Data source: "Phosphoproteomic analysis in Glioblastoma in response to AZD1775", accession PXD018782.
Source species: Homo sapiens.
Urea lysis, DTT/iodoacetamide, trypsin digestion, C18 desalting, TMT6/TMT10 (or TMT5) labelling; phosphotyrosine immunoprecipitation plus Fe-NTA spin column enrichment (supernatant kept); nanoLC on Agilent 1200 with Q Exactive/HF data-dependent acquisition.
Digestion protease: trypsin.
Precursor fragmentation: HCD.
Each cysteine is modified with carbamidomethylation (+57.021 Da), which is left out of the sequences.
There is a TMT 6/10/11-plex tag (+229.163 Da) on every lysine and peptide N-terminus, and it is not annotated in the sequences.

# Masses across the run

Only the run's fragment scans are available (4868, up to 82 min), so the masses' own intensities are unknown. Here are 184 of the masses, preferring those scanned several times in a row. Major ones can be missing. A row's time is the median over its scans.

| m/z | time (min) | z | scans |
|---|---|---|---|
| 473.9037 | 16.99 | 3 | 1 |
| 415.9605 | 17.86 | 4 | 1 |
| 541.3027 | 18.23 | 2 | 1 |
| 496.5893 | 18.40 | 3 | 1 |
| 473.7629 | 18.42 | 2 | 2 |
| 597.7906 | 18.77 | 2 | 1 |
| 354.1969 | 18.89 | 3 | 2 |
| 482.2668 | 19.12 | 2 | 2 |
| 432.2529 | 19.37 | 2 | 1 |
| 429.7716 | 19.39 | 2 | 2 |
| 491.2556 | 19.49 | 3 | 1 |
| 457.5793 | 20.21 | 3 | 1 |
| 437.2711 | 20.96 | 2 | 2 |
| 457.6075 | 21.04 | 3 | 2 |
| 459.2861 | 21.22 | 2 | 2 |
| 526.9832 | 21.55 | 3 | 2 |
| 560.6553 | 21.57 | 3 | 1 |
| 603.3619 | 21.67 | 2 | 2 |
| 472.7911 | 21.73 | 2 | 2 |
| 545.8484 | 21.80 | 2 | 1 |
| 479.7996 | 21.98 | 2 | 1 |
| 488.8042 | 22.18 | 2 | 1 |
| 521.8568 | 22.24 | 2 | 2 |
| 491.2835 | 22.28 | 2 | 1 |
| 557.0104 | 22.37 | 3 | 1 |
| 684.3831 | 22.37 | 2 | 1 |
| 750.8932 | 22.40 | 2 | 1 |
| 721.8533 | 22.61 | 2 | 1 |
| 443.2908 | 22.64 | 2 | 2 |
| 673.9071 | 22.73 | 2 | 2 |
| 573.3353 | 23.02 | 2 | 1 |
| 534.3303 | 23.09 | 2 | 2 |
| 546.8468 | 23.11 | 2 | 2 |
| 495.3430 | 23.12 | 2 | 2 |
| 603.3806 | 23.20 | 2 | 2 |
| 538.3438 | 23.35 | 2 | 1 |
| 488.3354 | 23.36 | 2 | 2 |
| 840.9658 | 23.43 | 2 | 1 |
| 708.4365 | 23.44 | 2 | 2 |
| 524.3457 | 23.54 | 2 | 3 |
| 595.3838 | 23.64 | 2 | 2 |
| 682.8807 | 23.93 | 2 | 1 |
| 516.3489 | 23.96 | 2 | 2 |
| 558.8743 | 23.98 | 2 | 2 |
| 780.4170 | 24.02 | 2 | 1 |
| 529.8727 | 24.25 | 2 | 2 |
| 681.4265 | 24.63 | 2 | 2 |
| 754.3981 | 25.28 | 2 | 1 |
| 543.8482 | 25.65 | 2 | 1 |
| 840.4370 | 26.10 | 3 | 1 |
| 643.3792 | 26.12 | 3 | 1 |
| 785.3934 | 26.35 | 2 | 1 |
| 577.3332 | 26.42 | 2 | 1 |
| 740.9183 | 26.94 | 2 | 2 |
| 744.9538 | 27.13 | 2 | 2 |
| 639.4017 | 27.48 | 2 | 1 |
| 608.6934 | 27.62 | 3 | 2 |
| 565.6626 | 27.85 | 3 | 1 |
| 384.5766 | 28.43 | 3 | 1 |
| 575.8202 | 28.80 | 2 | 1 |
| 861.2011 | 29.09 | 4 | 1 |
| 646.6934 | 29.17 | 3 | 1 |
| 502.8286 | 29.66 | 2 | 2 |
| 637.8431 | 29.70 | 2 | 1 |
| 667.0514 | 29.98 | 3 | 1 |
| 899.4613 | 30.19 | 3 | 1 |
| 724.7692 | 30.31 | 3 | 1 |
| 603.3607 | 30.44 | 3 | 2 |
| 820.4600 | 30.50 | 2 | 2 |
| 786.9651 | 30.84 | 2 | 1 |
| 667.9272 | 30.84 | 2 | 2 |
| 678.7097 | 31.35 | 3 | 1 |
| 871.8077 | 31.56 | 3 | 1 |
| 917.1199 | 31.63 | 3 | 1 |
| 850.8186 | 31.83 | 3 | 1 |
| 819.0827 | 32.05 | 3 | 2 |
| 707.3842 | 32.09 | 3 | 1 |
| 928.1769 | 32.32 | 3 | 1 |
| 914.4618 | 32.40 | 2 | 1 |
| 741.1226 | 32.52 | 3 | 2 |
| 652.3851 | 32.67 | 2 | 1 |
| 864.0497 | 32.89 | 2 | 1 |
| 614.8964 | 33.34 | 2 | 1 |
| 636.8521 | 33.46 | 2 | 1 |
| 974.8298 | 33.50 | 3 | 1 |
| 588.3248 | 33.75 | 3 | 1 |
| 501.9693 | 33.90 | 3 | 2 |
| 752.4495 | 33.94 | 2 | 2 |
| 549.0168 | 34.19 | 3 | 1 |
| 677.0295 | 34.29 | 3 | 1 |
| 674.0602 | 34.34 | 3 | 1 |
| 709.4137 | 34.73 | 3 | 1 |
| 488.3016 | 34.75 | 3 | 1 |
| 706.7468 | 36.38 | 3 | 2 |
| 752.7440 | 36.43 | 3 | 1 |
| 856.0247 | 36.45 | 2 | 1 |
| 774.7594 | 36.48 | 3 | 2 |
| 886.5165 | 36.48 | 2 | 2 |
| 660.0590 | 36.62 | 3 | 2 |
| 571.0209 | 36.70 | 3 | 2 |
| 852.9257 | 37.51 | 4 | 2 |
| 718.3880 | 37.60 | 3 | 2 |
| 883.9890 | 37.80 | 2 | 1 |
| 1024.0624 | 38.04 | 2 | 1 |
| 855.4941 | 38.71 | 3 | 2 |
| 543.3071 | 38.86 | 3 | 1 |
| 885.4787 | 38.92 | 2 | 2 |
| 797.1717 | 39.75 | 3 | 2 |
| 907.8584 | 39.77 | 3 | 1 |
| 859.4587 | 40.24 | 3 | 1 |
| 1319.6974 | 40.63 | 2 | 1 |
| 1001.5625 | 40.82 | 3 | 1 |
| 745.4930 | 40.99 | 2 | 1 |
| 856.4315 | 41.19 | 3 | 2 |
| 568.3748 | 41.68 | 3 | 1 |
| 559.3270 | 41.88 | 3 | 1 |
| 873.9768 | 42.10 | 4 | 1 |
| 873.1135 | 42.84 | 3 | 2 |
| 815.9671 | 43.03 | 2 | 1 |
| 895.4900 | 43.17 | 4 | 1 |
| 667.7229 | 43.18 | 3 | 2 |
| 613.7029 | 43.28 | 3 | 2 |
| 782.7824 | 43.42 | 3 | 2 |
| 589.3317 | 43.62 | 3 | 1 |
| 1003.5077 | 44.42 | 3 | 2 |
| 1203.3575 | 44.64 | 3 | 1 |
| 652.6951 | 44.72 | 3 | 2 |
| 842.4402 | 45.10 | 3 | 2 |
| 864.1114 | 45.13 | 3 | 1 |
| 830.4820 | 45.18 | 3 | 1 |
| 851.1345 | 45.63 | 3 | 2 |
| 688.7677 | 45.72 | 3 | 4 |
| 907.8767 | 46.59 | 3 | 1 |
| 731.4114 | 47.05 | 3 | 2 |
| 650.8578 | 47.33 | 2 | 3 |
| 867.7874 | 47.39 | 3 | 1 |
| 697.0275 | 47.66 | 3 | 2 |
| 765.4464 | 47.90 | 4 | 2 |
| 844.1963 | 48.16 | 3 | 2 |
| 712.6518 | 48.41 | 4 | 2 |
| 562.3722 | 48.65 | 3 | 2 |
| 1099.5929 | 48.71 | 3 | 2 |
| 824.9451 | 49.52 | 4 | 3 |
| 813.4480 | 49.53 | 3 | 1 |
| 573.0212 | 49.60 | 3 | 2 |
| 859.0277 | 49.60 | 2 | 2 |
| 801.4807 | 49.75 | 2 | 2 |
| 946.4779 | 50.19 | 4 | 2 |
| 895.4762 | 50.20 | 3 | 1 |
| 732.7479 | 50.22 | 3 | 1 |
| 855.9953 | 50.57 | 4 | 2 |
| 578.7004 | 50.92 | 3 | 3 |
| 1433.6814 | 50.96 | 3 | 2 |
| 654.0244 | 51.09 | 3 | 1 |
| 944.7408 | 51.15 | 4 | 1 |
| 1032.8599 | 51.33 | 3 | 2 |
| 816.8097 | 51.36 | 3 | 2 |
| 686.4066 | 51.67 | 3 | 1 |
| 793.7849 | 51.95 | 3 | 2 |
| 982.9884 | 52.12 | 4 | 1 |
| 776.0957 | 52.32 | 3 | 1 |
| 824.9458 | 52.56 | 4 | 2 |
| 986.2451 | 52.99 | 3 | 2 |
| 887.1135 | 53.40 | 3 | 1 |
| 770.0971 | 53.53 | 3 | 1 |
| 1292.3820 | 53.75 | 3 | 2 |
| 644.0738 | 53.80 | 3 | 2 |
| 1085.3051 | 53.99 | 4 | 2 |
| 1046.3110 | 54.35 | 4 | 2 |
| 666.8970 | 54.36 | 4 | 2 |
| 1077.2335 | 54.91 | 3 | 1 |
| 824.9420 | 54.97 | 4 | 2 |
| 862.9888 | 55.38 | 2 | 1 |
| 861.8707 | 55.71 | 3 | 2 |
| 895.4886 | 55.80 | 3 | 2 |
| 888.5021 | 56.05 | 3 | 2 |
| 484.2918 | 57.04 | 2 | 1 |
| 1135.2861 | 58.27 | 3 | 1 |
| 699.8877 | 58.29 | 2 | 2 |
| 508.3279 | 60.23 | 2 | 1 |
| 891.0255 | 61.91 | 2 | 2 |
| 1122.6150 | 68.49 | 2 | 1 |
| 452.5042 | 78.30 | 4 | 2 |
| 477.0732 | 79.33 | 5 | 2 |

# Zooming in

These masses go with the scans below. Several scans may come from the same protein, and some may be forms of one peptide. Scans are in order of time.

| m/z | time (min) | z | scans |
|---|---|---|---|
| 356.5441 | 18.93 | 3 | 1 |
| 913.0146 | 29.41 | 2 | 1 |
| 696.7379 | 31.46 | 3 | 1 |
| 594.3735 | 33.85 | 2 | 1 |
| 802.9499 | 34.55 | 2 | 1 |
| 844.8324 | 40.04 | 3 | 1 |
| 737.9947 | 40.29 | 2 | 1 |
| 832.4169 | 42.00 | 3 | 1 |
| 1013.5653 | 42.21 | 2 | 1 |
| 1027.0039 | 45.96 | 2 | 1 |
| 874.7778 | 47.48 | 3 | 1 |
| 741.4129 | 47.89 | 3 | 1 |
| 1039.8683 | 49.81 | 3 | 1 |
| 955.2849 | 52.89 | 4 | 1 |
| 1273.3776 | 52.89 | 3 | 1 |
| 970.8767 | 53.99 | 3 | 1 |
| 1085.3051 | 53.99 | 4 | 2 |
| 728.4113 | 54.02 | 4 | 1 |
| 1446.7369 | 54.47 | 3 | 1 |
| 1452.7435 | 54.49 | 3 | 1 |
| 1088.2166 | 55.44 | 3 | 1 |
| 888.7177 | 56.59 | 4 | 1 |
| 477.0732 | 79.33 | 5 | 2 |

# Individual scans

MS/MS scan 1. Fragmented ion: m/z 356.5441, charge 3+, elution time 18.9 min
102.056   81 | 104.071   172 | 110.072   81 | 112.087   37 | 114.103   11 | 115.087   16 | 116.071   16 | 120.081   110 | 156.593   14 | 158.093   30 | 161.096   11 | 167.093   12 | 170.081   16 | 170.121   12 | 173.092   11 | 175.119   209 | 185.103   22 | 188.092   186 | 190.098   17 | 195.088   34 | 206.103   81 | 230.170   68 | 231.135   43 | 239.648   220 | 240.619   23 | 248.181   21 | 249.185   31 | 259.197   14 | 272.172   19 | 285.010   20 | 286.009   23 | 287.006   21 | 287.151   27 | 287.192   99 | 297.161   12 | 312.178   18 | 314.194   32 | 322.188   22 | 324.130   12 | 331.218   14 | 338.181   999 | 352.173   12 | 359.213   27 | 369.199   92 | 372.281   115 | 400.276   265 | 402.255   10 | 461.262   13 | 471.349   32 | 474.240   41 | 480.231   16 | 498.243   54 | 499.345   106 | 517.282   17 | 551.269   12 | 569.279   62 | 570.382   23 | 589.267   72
Best candidate: GLVAEGHR
How sure: 99%
Peaks accounted for: 175.119: y1 | 312.178: y2 | 156.593: y2^2 | 369.199: y3 | 185.103: y3^2 | 498.243: y4 | 569.279: y5 | 287.192: b1 | 400.276: b2 | 499.345: b3 | 570.382: b4 | 158.093: y1-NH3 | 352.173: y3-NH3 | 480.231: y4-H2O | 240.619: y4-H2O^2 | 551.269: y5-H2O | 259.197: a1 | 372.281: a2 | 471.349: a3 | 324.130: int. EGH | 102.056: E immonium | 110.072: H immonium | 112.087: R-NH3 immonium | 230.170: tag ion

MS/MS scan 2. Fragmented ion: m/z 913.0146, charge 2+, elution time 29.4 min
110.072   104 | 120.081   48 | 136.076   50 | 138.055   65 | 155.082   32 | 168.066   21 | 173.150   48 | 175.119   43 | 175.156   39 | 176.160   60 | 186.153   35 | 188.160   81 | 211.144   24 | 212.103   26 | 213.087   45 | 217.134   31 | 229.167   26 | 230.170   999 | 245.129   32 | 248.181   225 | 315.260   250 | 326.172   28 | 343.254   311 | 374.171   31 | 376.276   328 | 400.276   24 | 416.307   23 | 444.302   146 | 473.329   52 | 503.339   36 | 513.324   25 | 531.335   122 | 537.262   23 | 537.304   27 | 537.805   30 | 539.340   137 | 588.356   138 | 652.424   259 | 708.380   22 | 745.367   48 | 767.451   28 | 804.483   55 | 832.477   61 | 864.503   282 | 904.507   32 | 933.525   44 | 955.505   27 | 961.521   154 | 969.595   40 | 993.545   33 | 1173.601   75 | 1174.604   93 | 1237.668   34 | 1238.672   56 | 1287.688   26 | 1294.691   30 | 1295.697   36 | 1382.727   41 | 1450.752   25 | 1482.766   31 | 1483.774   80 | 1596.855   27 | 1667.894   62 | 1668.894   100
Best candidate: ITSGPFEPDLYK
How sure: 99%
Peaks accounted for: 376.276: y1 | 539.340: y2 | 652.424: y3 | 767.451: y4 | 864.503: y5 | 993.545: y6 | 1237.668: y8 | 1294.691: y9 | 1482.766: y11 | 343.254: b1 | 444.302: b2 | 531.335: b3 | 588.356: b4 | 832.477: b6 | 961.521: b7 | 1173.601: b9 | 513.324: b3-H2O | 315.260: a1 | 416.307: a2 | 503.339: a3 | 804.483: a6 | 933.525: a7 | 904.507: precursor-NH3^2 | 155.082: int. GP | 213.087: int. PD | 217.134: int. PF-CO | 245.129: int. PF | 326.172: int. PDL | 374.171: int. PFE | 120.081: F immonium | 136.076: Y immonium | 230.170: tag ion | 1174.604: b9 iso1 | 1295.697: y9 iso1

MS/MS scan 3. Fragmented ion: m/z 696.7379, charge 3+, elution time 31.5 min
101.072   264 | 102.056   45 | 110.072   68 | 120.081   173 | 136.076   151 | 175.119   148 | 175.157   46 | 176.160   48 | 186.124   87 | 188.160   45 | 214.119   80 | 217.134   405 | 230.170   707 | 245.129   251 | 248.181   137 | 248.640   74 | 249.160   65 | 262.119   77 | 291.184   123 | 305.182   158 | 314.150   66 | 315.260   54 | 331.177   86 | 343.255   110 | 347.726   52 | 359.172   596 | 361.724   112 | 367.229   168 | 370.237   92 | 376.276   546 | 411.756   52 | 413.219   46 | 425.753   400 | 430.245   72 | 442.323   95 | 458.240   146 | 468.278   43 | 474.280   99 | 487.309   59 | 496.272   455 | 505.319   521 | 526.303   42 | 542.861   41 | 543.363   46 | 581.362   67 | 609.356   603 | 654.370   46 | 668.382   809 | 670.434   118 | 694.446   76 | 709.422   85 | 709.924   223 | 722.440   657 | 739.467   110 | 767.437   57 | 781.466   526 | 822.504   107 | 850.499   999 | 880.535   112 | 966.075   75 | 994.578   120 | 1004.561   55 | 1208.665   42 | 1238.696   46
Best candidate: HELLQPFNVLYEK
How sure: 99%
Peaks accounted for: 376.276: y1 | 505.319: y2 | 668.382: y3 | 781.466: y4 | 880.535: y5 | 994.578: y6 | 1238.696: y8 | 367.229: b1 | 496.272: b2 | 248.640: b2^2 | 609.356: b3 | 305.182: b3^2 | 722.440: b4 | 361.724: b4^2 | 850.499: b5 | 425.753: b5^2 | 474.280: b6^2 | 1208.665: b8 | 654.370: b9^2 | 487.309: y2-H2O | 468.278: a2 | 581.362: a3 | 694.446: a4 | 822.504: a5 | 186.124: int. NV-CO | 214.119: int. NV | 217.134: int. PF-CO | 245.129: int. PF | 262.119: int. FN | 359.172: int. PFN | 458.240: int. PFNV | 101.072: Q immonium | 102.056: E immonium | 110.072: H immonium | 120.081: F immonium | 136.076: Y immonium | 230.170: tag ion

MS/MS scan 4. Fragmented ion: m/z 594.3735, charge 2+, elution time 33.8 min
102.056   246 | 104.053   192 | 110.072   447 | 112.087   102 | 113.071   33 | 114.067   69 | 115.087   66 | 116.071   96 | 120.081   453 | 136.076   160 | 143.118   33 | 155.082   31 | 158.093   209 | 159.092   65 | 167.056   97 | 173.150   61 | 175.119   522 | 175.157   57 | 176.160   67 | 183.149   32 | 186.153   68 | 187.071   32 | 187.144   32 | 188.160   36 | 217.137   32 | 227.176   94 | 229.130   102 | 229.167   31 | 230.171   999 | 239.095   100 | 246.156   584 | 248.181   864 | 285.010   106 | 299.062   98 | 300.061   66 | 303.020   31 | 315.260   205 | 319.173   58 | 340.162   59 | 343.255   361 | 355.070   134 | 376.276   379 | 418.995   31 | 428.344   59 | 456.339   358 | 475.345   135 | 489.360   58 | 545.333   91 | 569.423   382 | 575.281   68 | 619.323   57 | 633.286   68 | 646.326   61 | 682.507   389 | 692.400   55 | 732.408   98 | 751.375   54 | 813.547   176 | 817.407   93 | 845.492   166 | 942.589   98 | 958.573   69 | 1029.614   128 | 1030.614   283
Best candidate: LLILMEAR
How sure: 99%
Peaks accounted for: 175.119: y1 | 246.156: y2 | 619.323: y5 | 732.408: y6 | 845.492: y7 | 343.255: b1 | 456.339: b2 | 569.423: b3 | 682.507: b4 | 813.547: b5 | 942.589: b6 | 158.093: y1-NH3 | 229.130: y2-NH3 | 315.260: a1 | 428.344: a2 | 102.056: E immonium | 104.053: M immonium | 112.087: R-NH3 immonium | 230.171: tag ion

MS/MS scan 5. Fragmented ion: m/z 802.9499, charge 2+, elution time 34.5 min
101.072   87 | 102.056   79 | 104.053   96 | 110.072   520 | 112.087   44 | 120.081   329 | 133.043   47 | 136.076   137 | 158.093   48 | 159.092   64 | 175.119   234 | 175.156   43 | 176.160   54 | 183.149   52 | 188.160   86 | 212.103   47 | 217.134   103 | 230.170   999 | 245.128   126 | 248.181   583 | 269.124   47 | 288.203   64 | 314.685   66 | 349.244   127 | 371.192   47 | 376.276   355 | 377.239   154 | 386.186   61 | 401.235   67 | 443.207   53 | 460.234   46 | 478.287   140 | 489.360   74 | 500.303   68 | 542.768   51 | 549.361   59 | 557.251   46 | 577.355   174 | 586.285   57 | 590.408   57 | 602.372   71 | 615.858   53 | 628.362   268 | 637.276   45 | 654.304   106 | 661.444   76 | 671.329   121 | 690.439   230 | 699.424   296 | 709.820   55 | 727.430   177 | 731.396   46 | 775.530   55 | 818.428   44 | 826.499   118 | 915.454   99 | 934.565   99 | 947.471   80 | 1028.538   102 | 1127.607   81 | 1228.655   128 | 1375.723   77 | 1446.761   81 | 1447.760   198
Best candidate: FTVLLMPNGPMR
How sure: 99%
Peaks accounted for: 175.119: y1 | 460.234: y4 | 671.329: y6 | 915.454: y8 | 1028.538: y9 | 1127.607: y10 | 1228.655: y11 | 377.239: b1 | 478.287: b2 | 577.355: b3 | 690.439: b4 | 934.565: b6 | 158.093: y1-NH3 | 386.186: y3-NH3 | 443.207: y4-NH3 | 557.251: y5-NH3 | 654.304: y6-NH3 | 349.244: a1 | 549.361: a3 | 269.124: int. PNG | 104.053: M immonium | 112.087: R-NH3 immonium | 120.081: F immonium | 230.170: tag ion

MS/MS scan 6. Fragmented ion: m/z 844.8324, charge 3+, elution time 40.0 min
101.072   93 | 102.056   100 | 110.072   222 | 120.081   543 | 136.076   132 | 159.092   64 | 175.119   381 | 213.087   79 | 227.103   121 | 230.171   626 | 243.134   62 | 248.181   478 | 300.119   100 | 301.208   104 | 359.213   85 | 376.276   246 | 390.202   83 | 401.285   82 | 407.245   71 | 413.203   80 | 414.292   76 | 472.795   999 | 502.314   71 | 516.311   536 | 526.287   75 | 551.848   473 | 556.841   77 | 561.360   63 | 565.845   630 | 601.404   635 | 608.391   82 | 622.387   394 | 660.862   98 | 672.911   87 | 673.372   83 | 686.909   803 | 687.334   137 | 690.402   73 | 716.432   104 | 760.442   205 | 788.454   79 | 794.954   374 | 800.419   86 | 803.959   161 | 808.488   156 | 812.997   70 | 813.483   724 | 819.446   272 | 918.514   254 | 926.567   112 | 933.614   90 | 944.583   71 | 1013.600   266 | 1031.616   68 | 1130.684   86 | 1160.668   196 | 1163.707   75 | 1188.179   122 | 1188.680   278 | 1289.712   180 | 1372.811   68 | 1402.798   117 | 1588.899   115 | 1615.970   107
Best candidate: EKLDSVIEFSIPDSLLIR
How sure: 99%
Peaks accounted for: 175.119: y1 | 401.285: y3 | 601.404: y5 | 301.208: y5^2 | 716.432: y6 | 813.483: y7 | 407.245: y7^2 | 926.567: y8 | 1013.600: y9 | 1160.668: y10 | 1289.712: y11 | 1402.798: y12 | 1588.899: y14 | 794.954: y14^2 | 359.213: b1 | 944.583: b4 | 472.795: b4^2 | 1031.616: b5 | 516.311: b5^2 | 1130.684: b6 | 565.845: b6^2 | 622.387: b7^2 | 1372.811: b8 | 686.909: b8^2 | 760.442: b9^2 | 803.959: b10^2 | 556.841: b6-H2O^2 | 213.087: int. PD | 243.134: int. IE | 300.119: int. PDS | 390.202: int. IEF | 413.203: int. SIPD | 526.287: int. PDSLL | 102.056: E immonium | 120.081: F immonium | 230.171: tag ion

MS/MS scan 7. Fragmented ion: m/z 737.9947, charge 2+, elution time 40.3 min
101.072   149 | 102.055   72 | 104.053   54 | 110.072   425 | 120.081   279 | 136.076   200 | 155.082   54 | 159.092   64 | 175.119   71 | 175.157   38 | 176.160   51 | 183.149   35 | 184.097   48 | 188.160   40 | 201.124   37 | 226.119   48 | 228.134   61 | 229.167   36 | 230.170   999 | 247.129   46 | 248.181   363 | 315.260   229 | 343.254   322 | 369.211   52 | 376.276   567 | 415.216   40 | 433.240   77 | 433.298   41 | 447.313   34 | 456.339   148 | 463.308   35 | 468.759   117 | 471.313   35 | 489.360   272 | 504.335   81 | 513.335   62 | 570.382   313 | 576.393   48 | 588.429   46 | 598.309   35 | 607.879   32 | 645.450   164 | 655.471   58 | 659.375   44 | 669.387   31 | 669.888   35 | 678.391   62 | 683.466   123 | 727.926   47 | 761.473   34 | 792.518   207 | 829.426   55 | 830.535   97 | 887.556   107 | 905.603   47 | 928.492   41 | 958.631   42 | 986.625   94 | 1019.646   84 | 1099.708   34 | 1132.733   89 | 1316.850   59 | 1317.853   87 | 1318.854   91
Best candidate: ILNIFGVIK
How sure: 99%
Peaks accounted for: 376.276: y1 | 489.360: y2 | 588.429: y3 | 645.450: y4 | 792.518: y5 | 905.603: y6 | 1019.646: y7 | 1132.733: y8 | 343.254: b1 | 456.339: b2 | 570.382: b3 | 683.466: b4 | 830.535: b5 | 887.556: b6 | 986.625: b7 | 1099.708: b8 | 315.260: a1 | 655.471: a4 | 958.631: a7 | 228.134: int. LN | 120.081: F immonium | 230.170: tag ion

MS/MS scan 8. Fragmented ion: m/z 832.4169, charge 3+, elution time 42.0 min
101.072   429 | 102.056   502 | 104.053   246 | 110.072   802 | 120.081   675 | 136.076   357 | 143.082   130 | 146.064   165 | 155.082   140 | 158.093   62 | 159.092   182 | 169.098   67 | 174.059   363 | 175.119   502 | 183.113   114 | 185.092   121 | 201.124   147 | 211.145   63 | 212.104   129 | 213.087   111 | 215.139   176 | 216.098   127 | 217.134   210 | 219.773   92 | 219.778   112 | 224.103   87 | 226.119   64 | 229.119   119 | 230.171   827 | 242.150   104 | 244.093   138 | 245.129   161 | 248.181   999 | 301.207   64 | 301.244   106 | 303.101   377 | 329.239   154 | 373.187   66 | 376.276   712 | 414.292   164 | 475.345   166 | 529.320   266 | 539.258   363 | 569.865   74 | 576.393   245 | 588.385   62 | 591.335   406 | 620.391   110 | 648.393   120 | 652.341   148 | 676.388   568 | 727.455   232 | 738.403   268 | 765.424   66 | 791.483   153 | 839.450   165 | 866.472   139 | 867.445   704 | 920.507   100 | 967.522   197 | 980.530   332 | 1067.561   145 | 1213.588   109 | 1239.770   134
Best candidate: VFDFELSSQDMTTLLSYNR
How sure: 99%
Peaks accounted for: 175.119: y1 | 539.258: y4 | 652.341: y5 | 765.424: y6 | 866.472: y7 | 967.522: y8 | 1213.588: y10 | 329.239: b1 | 591.335: b3 | 738.403: b4 | 867.445: b5 | 980.530: b6 | 1067.561: b7 | 158.093: y1-NH3 | 301.244: a1 | 839.450: a5 | 101.072: Q immonium | 102.056: E immonium | 104.053: M immonium | 120.081: F immonium | 136.076: Y immonium | 230.171: tag ion
Likely interfering peptide: EAVFPFQPGSVAEVCITFDQANLTVK (4+, m/z 832.19): 376.276: y1 | 475.345: y2 | 529.320: b3 | 576.393: y3 | 676.388: b4 | 920.507: b6

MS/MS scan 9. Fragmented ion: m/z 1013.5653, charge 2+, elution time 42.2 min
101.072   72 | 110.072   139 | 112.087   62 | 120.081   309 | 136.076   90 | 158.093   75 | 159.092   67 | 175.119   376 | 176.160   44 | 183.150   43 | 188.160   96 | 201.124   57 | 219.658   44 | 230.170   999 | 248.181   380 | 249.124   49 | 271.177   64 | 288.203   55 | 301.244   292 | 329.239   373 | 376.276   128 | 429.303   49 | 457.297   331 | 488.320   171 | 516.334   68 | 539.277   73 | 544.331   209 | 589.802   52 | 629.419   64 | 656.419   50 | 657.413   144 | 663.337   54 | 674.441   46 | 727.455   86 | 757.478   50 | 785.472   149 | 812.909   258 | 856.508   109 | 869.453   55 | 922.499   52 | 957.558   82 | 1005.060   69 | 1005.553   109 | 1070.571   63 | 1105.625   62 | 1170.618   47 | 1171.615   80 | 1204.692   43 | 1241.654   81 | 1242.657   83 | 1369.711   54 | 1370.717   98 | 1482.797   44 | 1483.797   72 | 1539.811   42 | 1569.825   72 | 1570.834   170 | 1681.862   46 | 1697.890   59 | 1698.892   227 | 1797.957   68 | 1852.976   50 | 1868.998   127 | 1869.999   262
Best candidate: VQSLQATFGTFESILR
How sure: 99%
Peaks accounted for: 175.119: y1 | 288.203: y2 | 488.320: y4 | 922.499: y8 | 1170.618: y10 | 1241.654: y11 | 1369.711: y12 | 1482.797: y13 | 1569.825: y14 | 1697.890: y15 | 329.239: b1 | 457.297: b2 | 544.331: b3 | 657.413: b4 | 785.472: b5 | 856.508: b6 | 957.558: b7 | 158.093: y1-NH3 | 271.177: y2-NH3 | 301.244: a1 | 429.303: a2 | 516.334: a3 | 629.419: a4 | 757.478: a5 | 201.124: int. SL | 249.124: int. TF | 101.072: Q immonium | 112.087: R-NH3 immonium | 120.081: F immonium | 230.170: tag ion | 1242.657: y11 iso1 | 1483.797: y13 iso1

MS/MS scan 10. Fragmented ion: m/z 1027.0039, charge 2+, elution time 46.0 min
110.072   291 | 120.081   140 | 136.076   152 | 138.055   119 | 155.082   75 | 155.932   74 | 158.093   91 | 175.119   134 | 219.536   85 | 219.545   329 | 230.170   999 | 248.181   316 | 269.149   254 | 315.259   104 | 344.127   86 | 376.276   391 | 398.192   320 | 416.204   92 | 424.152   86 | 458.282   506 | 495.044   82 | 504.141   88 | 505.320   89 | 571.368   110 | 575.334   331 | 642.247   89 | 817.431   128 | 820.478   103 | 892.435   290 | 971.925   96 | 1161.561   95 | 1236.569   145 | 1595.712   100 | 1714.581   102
Best candidate: LDLMDAGTDAMDVLMGR
How sure: 90%
Peaks accounted for: 175.119: y1 | 575.334: y5 | 892.435: y8 | 1236.569: y12 | 1595.712: y15 | 458.282: b2 | 571.368: b3 | 817.431: b5 | 1161.561: b9 | 158.093: y1-NH3 | 315.259: a1 | 230.170: tag ion

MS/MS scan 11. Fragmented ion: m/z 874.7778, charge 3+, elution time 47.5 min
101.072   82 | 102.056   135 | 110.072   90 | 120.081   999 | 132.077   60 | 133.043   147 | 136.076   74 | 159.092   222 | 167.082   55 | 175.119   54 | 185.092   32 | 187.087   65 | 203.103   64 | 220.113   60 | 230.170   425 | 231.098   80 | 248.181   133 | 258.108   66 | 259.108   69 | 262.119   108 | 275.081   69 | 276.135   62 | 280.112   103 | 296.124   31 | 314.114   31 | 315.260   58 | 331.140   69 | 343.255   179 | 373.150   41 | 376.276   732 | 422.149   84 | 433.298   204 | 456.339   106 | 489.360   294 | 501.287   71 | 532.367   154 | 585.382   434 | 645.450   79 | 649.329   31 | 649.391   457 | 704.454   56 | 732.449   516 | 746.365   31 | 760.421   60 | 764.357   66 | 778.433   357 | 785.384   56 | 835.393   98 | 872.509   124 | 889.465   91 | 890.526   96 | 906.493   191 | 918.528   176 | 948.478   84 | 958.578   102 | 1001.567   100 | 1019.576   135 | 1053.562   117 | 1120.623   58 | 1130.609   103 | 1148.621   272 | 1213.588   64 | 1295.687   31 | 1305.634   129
Best candidate: ILEFWTEFNCFQECLK
How sure: 99%
Peaks accounted for: 376.276: y1 | 489.360: y2 | 649.391: y3 | 778.433: y4 | 906.493: y5 | 1053.562: y6 | 1213.588: y7 | 343.255: b1 | 456.339: b2 | 585.382: b3 | 732.449: b4 | 918.528: b5 | 1019.576: b6 | 1148.621: b7 | 1295.687: b8 | 760.421: y4-H2O | 889.465: y5-NH3 | 1001.567: b6-H2O | 1130.609: b7-H2O | 315.260: a1 | 704.454: a4 | 1120.623: a7 | 203.103: int. TE-CO | 231.098: int. TE | 258.108: int. QE | 262.119: int. FN | 275.081: int. NC | 276.135: int. FQ | 422.149: int. FNC | 101.072: Q immonium | 102.056: E immonium | 120.081: F immonium | 133.043: C(cam) immonium | 159.092: W immonium | 230.170: tag ion

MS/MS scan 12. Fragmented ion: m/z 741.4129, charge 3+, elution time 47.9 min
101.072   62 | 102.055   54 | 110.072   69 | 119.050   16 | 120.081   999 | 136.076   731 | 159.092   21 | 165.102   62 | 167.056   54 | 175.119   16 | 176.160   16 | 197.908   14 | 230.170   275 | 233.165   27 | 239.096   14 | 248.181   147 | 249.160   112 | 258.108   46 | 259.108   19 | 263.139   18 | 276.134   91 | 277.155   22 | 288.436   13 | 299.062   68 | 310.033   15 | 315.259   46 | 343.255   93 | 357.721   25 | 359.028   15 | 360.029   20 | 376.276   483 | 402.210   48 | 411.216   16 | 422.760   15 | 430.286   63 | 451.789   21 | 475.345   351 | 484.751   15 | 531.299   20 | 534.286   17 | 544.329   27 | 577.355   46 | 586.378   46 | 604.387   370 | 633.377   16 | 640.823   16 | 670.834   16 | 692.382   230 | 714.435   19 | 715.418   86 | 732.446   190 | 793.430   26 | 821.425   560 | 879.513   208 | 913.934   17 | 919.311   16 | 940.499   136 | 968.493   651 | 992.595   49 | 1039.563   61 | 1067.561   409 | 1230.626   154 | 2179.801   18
Best candidate: ISFDEFVYIFQEVK
How sure: 99%
Peaks accounted for: 376.276: y1 | 475.345: y2 | 604.387: y3 | 732.446: y4 | 879.513: y5 | 992.595: y6 | 343.255: b1 | 430.286: b2 | 577.355: b3 | 692.382: b4 | 821.425: b5 | 968.493: b6 | 1067.561: b7 | 1230.626: b8 | 586.378: y3-H2O | 714.435: y4-H2O | 715.418: y4-NH3 | 357.721: y4-H2O^2 | 315.259: a1 | 793.430: a5 | 940.499: a6 | 1039.563: a7 | 249.160: int. YI-CO | 258.108: int. QE | 263.139: int. VY | 276.134: int. FQ | 277.155: int. YI | 101.072: Q immonium | 102.055: E immonium | 120.081: F immonium | 136.076: Y immonium | 230.170: tag ion

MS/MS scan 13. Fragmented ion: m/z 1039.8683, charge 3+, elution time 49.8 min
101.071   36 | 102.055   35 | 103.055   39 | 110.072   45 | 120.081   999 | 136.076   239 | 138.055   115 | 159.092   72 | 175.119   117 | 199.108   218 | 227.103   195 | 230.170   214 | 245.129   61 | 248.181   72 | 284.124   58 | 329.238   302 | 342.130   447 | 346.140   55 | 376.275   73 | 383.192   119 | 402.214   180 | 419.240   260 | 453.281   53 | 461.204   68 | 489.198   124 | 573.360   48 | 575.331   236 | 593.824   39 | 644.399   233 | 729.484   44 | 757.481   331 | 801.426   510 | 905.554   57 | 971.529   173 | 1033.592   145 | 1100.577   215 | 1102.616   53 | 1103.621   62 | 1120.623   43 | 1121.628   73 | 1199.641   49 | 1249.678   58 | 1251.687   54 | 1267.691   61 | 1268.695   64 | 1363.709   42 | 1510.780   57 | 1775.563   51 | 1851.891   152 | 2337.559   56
Best candidate: VPFALFESFPEDFYVEGLPEGVPFR
How sure: 99%
Peaks accounted for: 175.119: y1 | 419.240: y3 | 575.331: y5 | 801.426: y7 | 971.529: y9 | 1100.577: y10 | 1199.641: y11 | 329.238: b1 | 573.360: b3 | 644.399: b4 | 757.481: b5 | 1033.592: b7 | 1120.623: b8 | 1267.691: b9 | 402.214: y3-NH3 | 1102.616: b8-H2O | 1249.678: b9-H2O | 729.484: a5 | 199.108: int. PE-CO | 227.103: int. PE | 245.129: int. PF | 284.124: int. PEG | 342.130: int. PED | 383.192: int. PEGV | 461.204: int. ESFP | 489.198: int. FPED | 102.055: E immonium | 120.081: F immonium | 136.076: Y immonium | 230.170: tag ion | 1103.621: b8-H2O iso1 | 1268.695: b9 iso1

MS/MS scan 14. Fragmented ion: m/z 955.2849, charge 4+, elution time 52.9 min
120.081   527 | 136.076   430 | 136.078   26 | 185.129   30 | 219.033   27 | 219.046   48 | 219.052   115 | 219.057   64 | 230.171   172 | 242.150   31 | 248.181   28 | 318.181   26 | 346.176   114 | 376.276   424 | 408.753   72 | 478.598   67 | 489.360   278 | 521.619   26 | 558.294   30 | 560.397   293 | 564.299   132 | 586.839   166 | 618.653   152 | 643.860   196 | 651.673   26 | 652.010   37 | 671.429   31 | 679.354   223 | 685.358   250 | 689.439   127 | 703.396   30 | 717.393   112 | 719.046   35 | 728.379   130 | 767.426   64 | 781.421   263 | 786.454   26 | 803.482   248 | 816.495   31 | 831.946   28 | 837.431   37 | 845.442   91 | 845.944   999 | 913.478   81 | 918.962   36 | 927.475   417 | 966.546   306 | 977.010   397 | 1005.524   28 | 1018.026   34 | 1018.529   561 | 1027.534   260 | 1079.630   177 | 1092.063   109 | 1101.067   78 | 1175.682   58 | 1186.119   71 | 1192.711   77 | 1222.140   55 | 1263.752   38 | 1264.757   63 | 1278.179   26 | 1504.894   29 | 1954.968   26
Best candidate: NKDQEVNFQEYVTFLGALALIYNEALK
How sure: 99%
Peaks accounted for: 376.276: y1 | 489.360: y2 | 560.397: y3 | 689.439: y4 | 803.482: y5 | 966.546: y6 | 1079.630: y7 | 1192.711: y8 | 1263.752: y9 | 1504.894: y12 | 816.495: b3 | 408.753: b3^2 | 586.839: b6^2 | 643.860: b7^2 | 717.393: b8^2 | 781.421: b9^2 | 845.944: b10^2 | 927.475: b11^2 | 977.010: b12^2 | 1027.534: b13^2 | 1101.067: b14^2 | 1186.119: b16^2 | 1278.179: b18^2 | 671.429: y4-H2O | 786.454: y5-NH3 | 1175.682: y8-NH3 | 837.431: b10-NH3^2 | 918.962: b11-NH3^2 | 1018.529: b13-H2O^2 | 1092.063: b14-H2O^2 | 185.129: int. AL | 242.150: int. LGA | 318.181: int. FLG | 120.081: F immonium | 136.076: Y immonium | 230.171: tag ion

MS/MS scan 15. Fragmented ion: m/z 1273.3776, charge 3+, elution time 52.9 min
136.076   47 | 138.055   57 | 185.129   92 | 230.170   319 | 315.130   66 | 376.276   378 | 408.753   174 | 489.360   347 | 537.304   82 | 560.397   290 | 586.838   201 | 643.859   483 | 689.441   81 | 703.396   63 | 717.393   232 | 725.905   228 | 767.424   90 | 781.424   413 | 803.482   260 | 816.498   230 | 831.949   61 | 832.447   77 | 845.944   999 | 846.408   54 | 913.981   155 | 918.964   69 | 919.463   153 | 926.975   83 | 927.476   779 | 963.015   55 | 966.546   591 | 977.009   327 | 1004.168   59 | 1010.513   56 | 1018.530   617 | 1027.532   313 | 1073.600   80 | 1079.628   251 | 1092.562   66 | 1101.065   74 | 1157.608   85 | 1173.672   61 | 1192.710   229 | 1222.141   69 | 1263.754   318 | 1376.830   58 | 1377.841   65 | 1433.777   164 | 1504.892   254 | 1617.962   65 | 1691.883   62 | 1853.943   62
The same neutral mass as scan 14, at another charge and at about the same time. Recurring here: that scan's y3, y4, y5, y6, y7, y8, y9 and y12.
Best candidate: NKDQEVNFQEYVTFLGALALIYNEALK
How sure: 99%
Peaks accounted for: 376.276: y1 | 489.360: y2 | 560.397: y3 | 689.441: y4 | 803.482: y5 | 966.546: y6 | 1079.628: y7 | 1192.710: y8 | 1263.754: y9 | 1376.830: y10 | 1504.892: y12 | 816.498: b3 | 408.753: b3^2 | 1073.600: b5 | 537.304: b5^2 | 586.838: b6^2 | 643.859: b7^2 | 1433.777: b8 | 717.393: b8^2 | 781.424: b9^2 | 845.944: b10^2 | 1853.943: b11 | 927.476: b11^2 | 977.009: b12^2 | 1027.532: b13^2 | 1101.065: b14^2 | 1157.608: b15^2 | 918.964: b11-NH3^2 | 1018.530: b13-H2O^2 | 1092.562: b14-NH3^2 | 185.129: int. AL | 315.130: int. NEA | 136.076: Y immonium | 230.170: tag ion | 1377.841: y10 iso1

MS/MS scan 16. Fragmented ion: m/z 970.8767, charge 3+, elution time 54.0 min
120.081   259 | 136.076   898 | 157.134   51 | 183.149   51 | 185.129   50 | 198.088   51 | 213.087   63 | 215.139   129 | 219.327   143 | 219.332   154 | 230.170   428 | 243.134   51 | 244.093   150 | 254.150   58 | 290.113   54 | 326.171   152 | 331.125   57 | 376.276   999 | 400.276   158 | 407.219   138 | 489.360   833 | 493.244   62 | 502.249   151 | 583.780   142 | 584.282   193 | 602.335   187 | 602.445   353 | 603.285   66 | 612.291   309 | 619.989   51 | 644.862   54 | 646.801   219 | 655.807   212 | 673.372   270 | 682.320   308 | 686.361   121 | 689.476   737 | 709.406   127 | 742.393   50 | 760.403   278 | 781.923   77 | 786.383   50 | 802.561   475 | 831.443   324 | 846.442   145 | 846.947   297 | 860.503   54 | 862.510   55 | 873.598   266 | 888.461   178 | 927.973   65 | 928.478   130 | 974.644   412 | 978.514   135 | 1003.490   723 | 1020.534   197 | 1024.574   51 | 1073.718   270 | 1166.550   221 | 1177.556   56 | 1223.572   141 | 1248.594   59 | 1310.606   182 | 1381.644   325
Best candidate: AVSDASAGDYGSAIETLVTAISLIK
How sure: 99%
Peaks accounted for: 376.276: y1 | 489.360: y2 | 602.445: y3 | 689.476: y4 | 802.561: y5 | 873.598: y6 | 974.644: y7 | 1073.718: y8 | 400.276: b2 | 602.335: b4 | 673.372: b5 | 760.403: b6 | 831.443: b7 | 888.461: b8 | 1003.490: b9 | 1166.550: b10 | 1223.572: b11 | 1310.606: b12 | 1381.644: b13 | 742.393: b6-H2O | 157.134: int. AI-CO | 185.129: int. AI | 215.139: int. TL | 243.134: int. IE | 244.093: int. AGD | 331.125: int. SAGD | 136.076: Y immonium | 230.170: tag ion

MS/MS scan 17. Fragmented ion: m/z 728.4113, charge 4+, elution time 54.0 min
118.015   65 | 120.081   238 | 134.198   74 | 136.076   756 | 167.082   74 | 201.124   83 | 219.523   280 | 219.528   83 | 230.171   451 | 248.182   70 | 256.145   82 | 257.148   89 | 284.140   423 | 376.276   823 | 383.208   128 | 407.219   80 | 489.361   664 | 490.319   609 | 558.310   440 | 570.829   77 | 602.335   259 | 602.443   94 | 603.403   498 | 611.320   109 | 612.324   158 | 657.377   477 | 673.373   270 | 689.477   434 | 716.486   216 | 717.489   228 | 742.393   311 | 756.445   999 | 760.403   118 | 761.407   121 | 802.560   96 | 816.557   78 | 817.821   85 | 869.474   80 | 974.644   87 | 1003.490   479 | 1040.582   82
Same neutral mass as scan 16, at another charge and at about the same time. The peaks in common include scan 16's b6, b9, y1, y2, y3, y4, y5 and y7.
Best candidate: AVSDASAGDYGSAIETLVTAISLIK
How sure: 90%
Peaks accounted for: 376.276: y1 | 489.361: y2 | 602.443: y3 | 689.477: y4 | 802.560: y5 | 974.644: y7 | 1040.582: y18^2 | 602.335: b4 | 673.373: b5 | 760.403: b6 | 1003.490: b9 | 742.393: b6-H2O | 201.124: int. VT | 136.076: Y immonium | 230.171: tag ion
Likely interfering peptide: VNDVVPWVLDVILNK (3+, m/z 727.78): 490.319: y2 | 558.310: b3 | 603.403: y3 | 657.377: b4 | 716.486: y4 | 756.445: b5

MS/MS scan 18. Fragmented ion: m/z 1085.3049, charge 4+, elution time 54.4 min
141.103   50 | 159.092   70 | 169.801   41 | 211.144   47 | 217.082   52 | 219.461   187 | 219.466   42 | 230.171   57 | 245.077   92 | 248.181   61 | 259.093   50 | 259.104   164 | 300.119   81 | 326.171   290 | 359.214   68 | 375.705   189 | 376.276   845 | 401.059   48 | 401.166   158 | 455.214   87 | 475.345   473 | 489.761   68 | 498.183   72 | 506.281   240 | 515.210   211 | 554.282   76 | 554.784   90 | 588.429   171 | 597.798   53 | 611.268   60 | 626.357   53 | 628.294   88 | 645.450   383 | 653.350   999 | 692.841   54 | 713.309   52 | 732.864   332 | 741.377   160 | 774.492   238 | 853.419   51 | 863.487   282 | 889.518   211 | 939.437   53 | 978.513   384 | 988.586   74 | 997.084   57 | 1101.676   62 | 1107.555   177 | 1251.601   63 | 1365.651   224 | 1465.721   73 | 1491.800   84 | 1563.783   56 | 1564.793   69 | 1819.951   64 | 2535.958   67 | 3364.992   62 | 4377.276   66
Best candidate: EFFPLDESGNVVPSDTNILDTWAAMEELVDEGLVK
How sure: 99%
Peaks accounted for: 376.276: y1 | 475.345: y2 | 588.429: y3 | 645.450: y4 | 774.492: y5 | 889.518: y6 | 988.586: y7 | 1101.676: y8 | 359.214: b1 | 506.281: b2 | 653.350: b3 | 863.487: b5 | 978.513: b6 | 1107.555: b7 | 1251.601: b9 | 1365.651: b10 | 1563.783: b12 | 211.144: int. PL | 217.082: int. ES | 245.077: int. DE | 259.093: int. EE | 259.104: int. SGN | 300.119: int. PSD | 326.171: int. PLD | 401.166: int. PSDT | 455.214: int. PLDE | 515.210: int. PSDTN | 628.294: int. PSDTNI | 159.092: W immonium | 230.171: tag ion | 1564.793: b12 iso1

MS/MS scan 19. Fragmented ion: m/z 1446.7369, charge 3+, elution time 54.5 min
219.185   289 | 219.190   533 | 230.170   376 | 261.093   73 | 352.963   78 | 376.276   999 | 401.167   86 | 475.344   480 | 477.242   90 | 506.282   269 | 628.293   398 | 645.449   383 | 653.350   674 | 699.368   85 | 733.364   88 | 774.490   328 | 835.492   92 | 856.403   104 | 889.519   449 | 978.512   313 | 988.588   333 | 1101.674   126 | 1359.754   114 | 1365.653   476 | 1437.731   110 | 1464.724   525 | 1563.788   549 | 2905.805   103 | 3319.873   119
Same neutral mass as scan 18, at another charge and at about the same time. Recurring here: scan 18's b12, y1, y2, y4, y5, y6, y7 and y8.
Best candidate: EFFPLDESGNVVPSDTNILDTWAAMEELVDEGLVK
How sure: 90%
Peaks accounted for: 376.276: y1 | 475.344: y2 | 645.449: y4 | 774.490: y5 | 889.519: y6 | 988.588: y7 | 1101.674: y8 | 1359.754: y10 | 1437.731: y24^2 | 506.282: b2 | 653.350: b3 | 978.512: b6 | 1365.653: b10 | 1464.724: b11 | 1563.788: b12 | 401.167: int. PSDT | 628.293: int. PSDTNI | 230.170: tag ion

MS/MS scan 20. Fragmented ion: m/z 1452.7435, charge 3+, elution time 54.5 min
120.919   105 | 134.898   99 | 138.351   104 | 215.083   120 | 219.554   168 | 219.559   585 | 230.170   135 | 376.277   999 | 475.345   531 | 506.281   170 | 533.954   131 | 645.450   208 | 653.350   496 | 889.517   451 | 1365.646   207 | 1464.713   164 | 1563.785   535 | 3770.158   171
Best candidate: EFFPLDESGNVVPSDTNILDTWAAM(+15.99)EELVDEGLVK as its M+2 isotope
How sure: 60%
Not ruled out: EFFPLDESGNVVP(+15.99)SDTNILDTWAAMEELVDEGLVK as its M+2 isotope (prob. 20%); EFFPLDESGNVVPSDTNILDTW(+15.99)AAMEELVDEGLVK as its M+2 isotope (prob. 5%); none of these (prob. 15%)
Same sequence; the site is what is uncertain.
Peaks accounted for under the best match: 376.277: y1 | 475.345: y2 | 645.450: y4 | 889.517: y6 | 506.281: b2 | 653.350: b3 | 1365.646: b10 | 1464.713: b11 | 1563.785: b12 | 230.170: tag ion

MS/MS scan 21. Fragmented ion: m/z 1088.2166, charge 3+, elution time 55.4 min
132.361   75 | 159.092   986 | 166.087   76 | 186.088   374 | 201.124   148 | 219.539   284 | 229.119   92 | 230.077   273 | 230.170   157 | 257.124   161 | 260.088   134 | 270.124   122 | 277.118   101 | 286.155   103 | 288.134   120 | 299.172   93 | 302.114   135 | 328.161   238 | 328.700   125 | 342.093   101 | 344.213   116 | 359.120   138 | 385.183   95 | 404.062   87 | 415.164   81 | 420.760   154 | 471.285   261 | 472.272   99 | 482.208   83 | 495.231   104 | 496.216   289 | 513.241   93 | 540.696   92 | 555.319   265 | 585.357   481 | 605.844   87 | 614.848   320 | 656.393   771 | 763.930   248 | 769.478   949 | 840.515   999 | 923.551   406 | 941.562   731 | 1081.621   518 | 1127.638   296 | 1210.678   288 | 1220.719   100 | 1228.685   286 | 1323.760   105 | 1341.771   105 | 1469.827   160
Best candidate: NQLALATWTIQGAANALSGDVWDIDNEF
How sure: 90%
Peaks accounted for: 166.087: y1 | 344.213: b1 | 472.272: b2 | 585.357: b3 | 656.393: b4 | 769.478: b5 | 840.515: b6 | 941.562: b7 | 1127.638: b8 | 1228.685: b9 | 1341.771: b10 | 1469.827: b11 | 277.118: y2-H2O | 923.551: b7-H2O | 1210.678: b9-H2O | 1323.760: b10-H2O | 186.088: int. QG | 201.124: int. LS | 229.119: int. DI | 230.077: int. DN | 257.124: int. QGA | 260.088: int. SGD | 270.124: int. TW-H2O | 286.155: int. VW | 288.134: int. TW | 299.172: int. IQG | 302.114: int. WD | 328.161: int. QGAA | 359.120: int. DNE | 159.092: W immonium | 230.170: tag ion

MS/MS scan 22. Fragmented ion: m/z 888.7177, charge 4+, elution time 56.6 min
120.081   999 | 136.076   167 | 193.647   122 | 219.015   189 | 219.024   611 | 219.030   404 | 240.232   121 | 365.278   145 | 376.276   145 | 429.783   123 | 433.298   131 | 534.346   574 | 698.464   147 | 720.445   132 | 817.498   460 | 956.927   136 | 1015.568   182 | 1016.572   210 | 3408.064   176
Best candidate: ILLEMGEFFQIQDDYLDLFGDPSVTGK as its M+3 isotope
How sure: 90%
Peaks accounted for: 376.276: y1 | 433.298: y2 | 534.346: y3 | 720.445: y5 | 817.498: y6 | 698.464: b4 | 1015.568: b7 | 120.081: F immonium | 136.076: Y immonium | 1016.572: b7 iso1

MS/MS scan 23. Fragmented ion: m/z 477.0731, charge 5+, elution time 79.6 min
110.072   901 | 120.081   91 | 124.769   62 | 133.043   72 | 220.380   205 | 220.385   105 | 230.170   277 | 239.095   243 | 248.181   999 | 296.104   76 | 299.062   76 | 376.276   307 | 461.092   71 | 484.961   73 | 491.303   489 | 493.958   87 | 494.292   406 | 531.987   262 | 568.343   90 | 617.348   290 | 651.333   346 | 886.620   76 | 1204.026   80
Best candidate: no reliable match

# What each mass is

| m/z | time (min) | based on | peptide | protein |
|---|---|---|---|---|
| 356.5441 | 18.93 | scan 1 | GLVAEGHR | VCL |
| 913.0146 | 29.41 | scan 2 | ITSGPFEPDLYK | PA2G4 |
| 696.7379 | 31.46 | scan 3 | HELLQPFNVLYEK | PA2G4 |
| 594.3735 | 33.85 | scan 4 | LLILMEAR | IARS1 |
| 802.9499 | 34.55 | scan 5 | FTVLLMPNGPMR | PA2G4 |
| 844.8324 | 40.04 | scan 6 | EKLDSVIEFSIPDSLLIR | AK2 |
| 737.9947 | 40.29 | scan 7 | ILNIFGVIK | TFRC |
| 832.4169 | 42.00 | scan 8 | VFDFELSSQDMTTLLSYNR | AKR1B1 |
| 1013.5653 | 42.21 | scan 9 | VQSLQATFGTFESILR | CKAP4 |
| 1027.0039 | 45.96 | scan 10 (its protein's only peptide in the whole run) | LDLMDAGTDAMDVLMGR | DNM1L (rests on one peptide) |
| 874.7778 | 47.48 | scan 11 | ILEFWTEFNCFQECLK | IARS1 |
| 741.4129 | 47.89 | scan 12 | ISFDEFVYIFQEVK | PLS3 |
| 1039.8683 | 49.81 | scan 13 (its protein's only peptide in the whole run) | VPFALFESFPEDFYVEGLPEGVPFR | GTF2I (rests on one peptide) |
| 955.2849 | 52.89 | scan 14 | NKDQEVNFQEYVTFLGALALIYNEALK | S100A6 |
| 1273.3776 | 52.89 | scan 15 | NKDQEVNFQEYVTFLGALALIYNEALK | S100A6 |
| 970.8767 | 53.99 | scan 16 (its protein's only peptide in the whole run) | AVSDASAGDYGSAIETLVTAISLIK | CPSF6 (rests on one peptide) |
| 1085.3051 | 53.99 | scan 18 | EFFPLDESGNVVPSDTNILDTWAAMEELVDEGLVK | AKR1B1 |
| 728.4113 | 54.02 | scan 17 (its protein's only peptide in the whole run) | AVSDASAGDYGSAIETLVTAISLIK | CPSF6 (rests on one peptide) |
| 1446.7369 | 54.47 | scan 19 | EFFPLDESGNVVPSDTNILDTWAAMEELVDEGLVK | AKR1B1 |
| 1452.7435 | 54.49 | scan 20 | EFFPLDESGNVVPSDTNILDTWAAM(+15.99)EELVDEGLVK as its M+2 isotope (site uncertain) | AKR1B1 |
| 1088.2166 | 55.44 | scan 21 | NQLALATWTIQGAANALSGDVWDIDNEF | TFRC |
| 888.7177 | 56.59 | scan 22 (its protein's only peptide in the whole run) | ILLEMGEFFQIQDDYLDLFGDPSVTGK as its M+3 isotope | FDPS (rests on one peptide) |
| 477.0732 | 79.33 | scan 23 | not assigned | - |

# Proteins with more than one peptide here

- Scans 2, 3 and 5: 3 peptides of Proliferation-associated protein 2G4 (PA2G4, Q9UQ80). These scans cover residues 299-311 and 321-344 of its 394 residues.
- Scans 4 and 11: 2 peptides of Isoleucine--tRNA ligase, cytoplasmic (IARS1, P41252). These scans cover residues 18-33 and 255-262 of its 1262 residues.
- Scans 7 and 21: 2 peptides of Transferrin receptor protein 1 (TFRC, P02786). These scans cover residues 386-394 and 733-760 of its 760 residues.
- Scans 8, 18, 19 and 20: 2 peptides of Aldo-keto reductase family 1 member B1 (AKR1B1, P15121). These scans cover residues 121-155 and 276-294 of its 316 residues.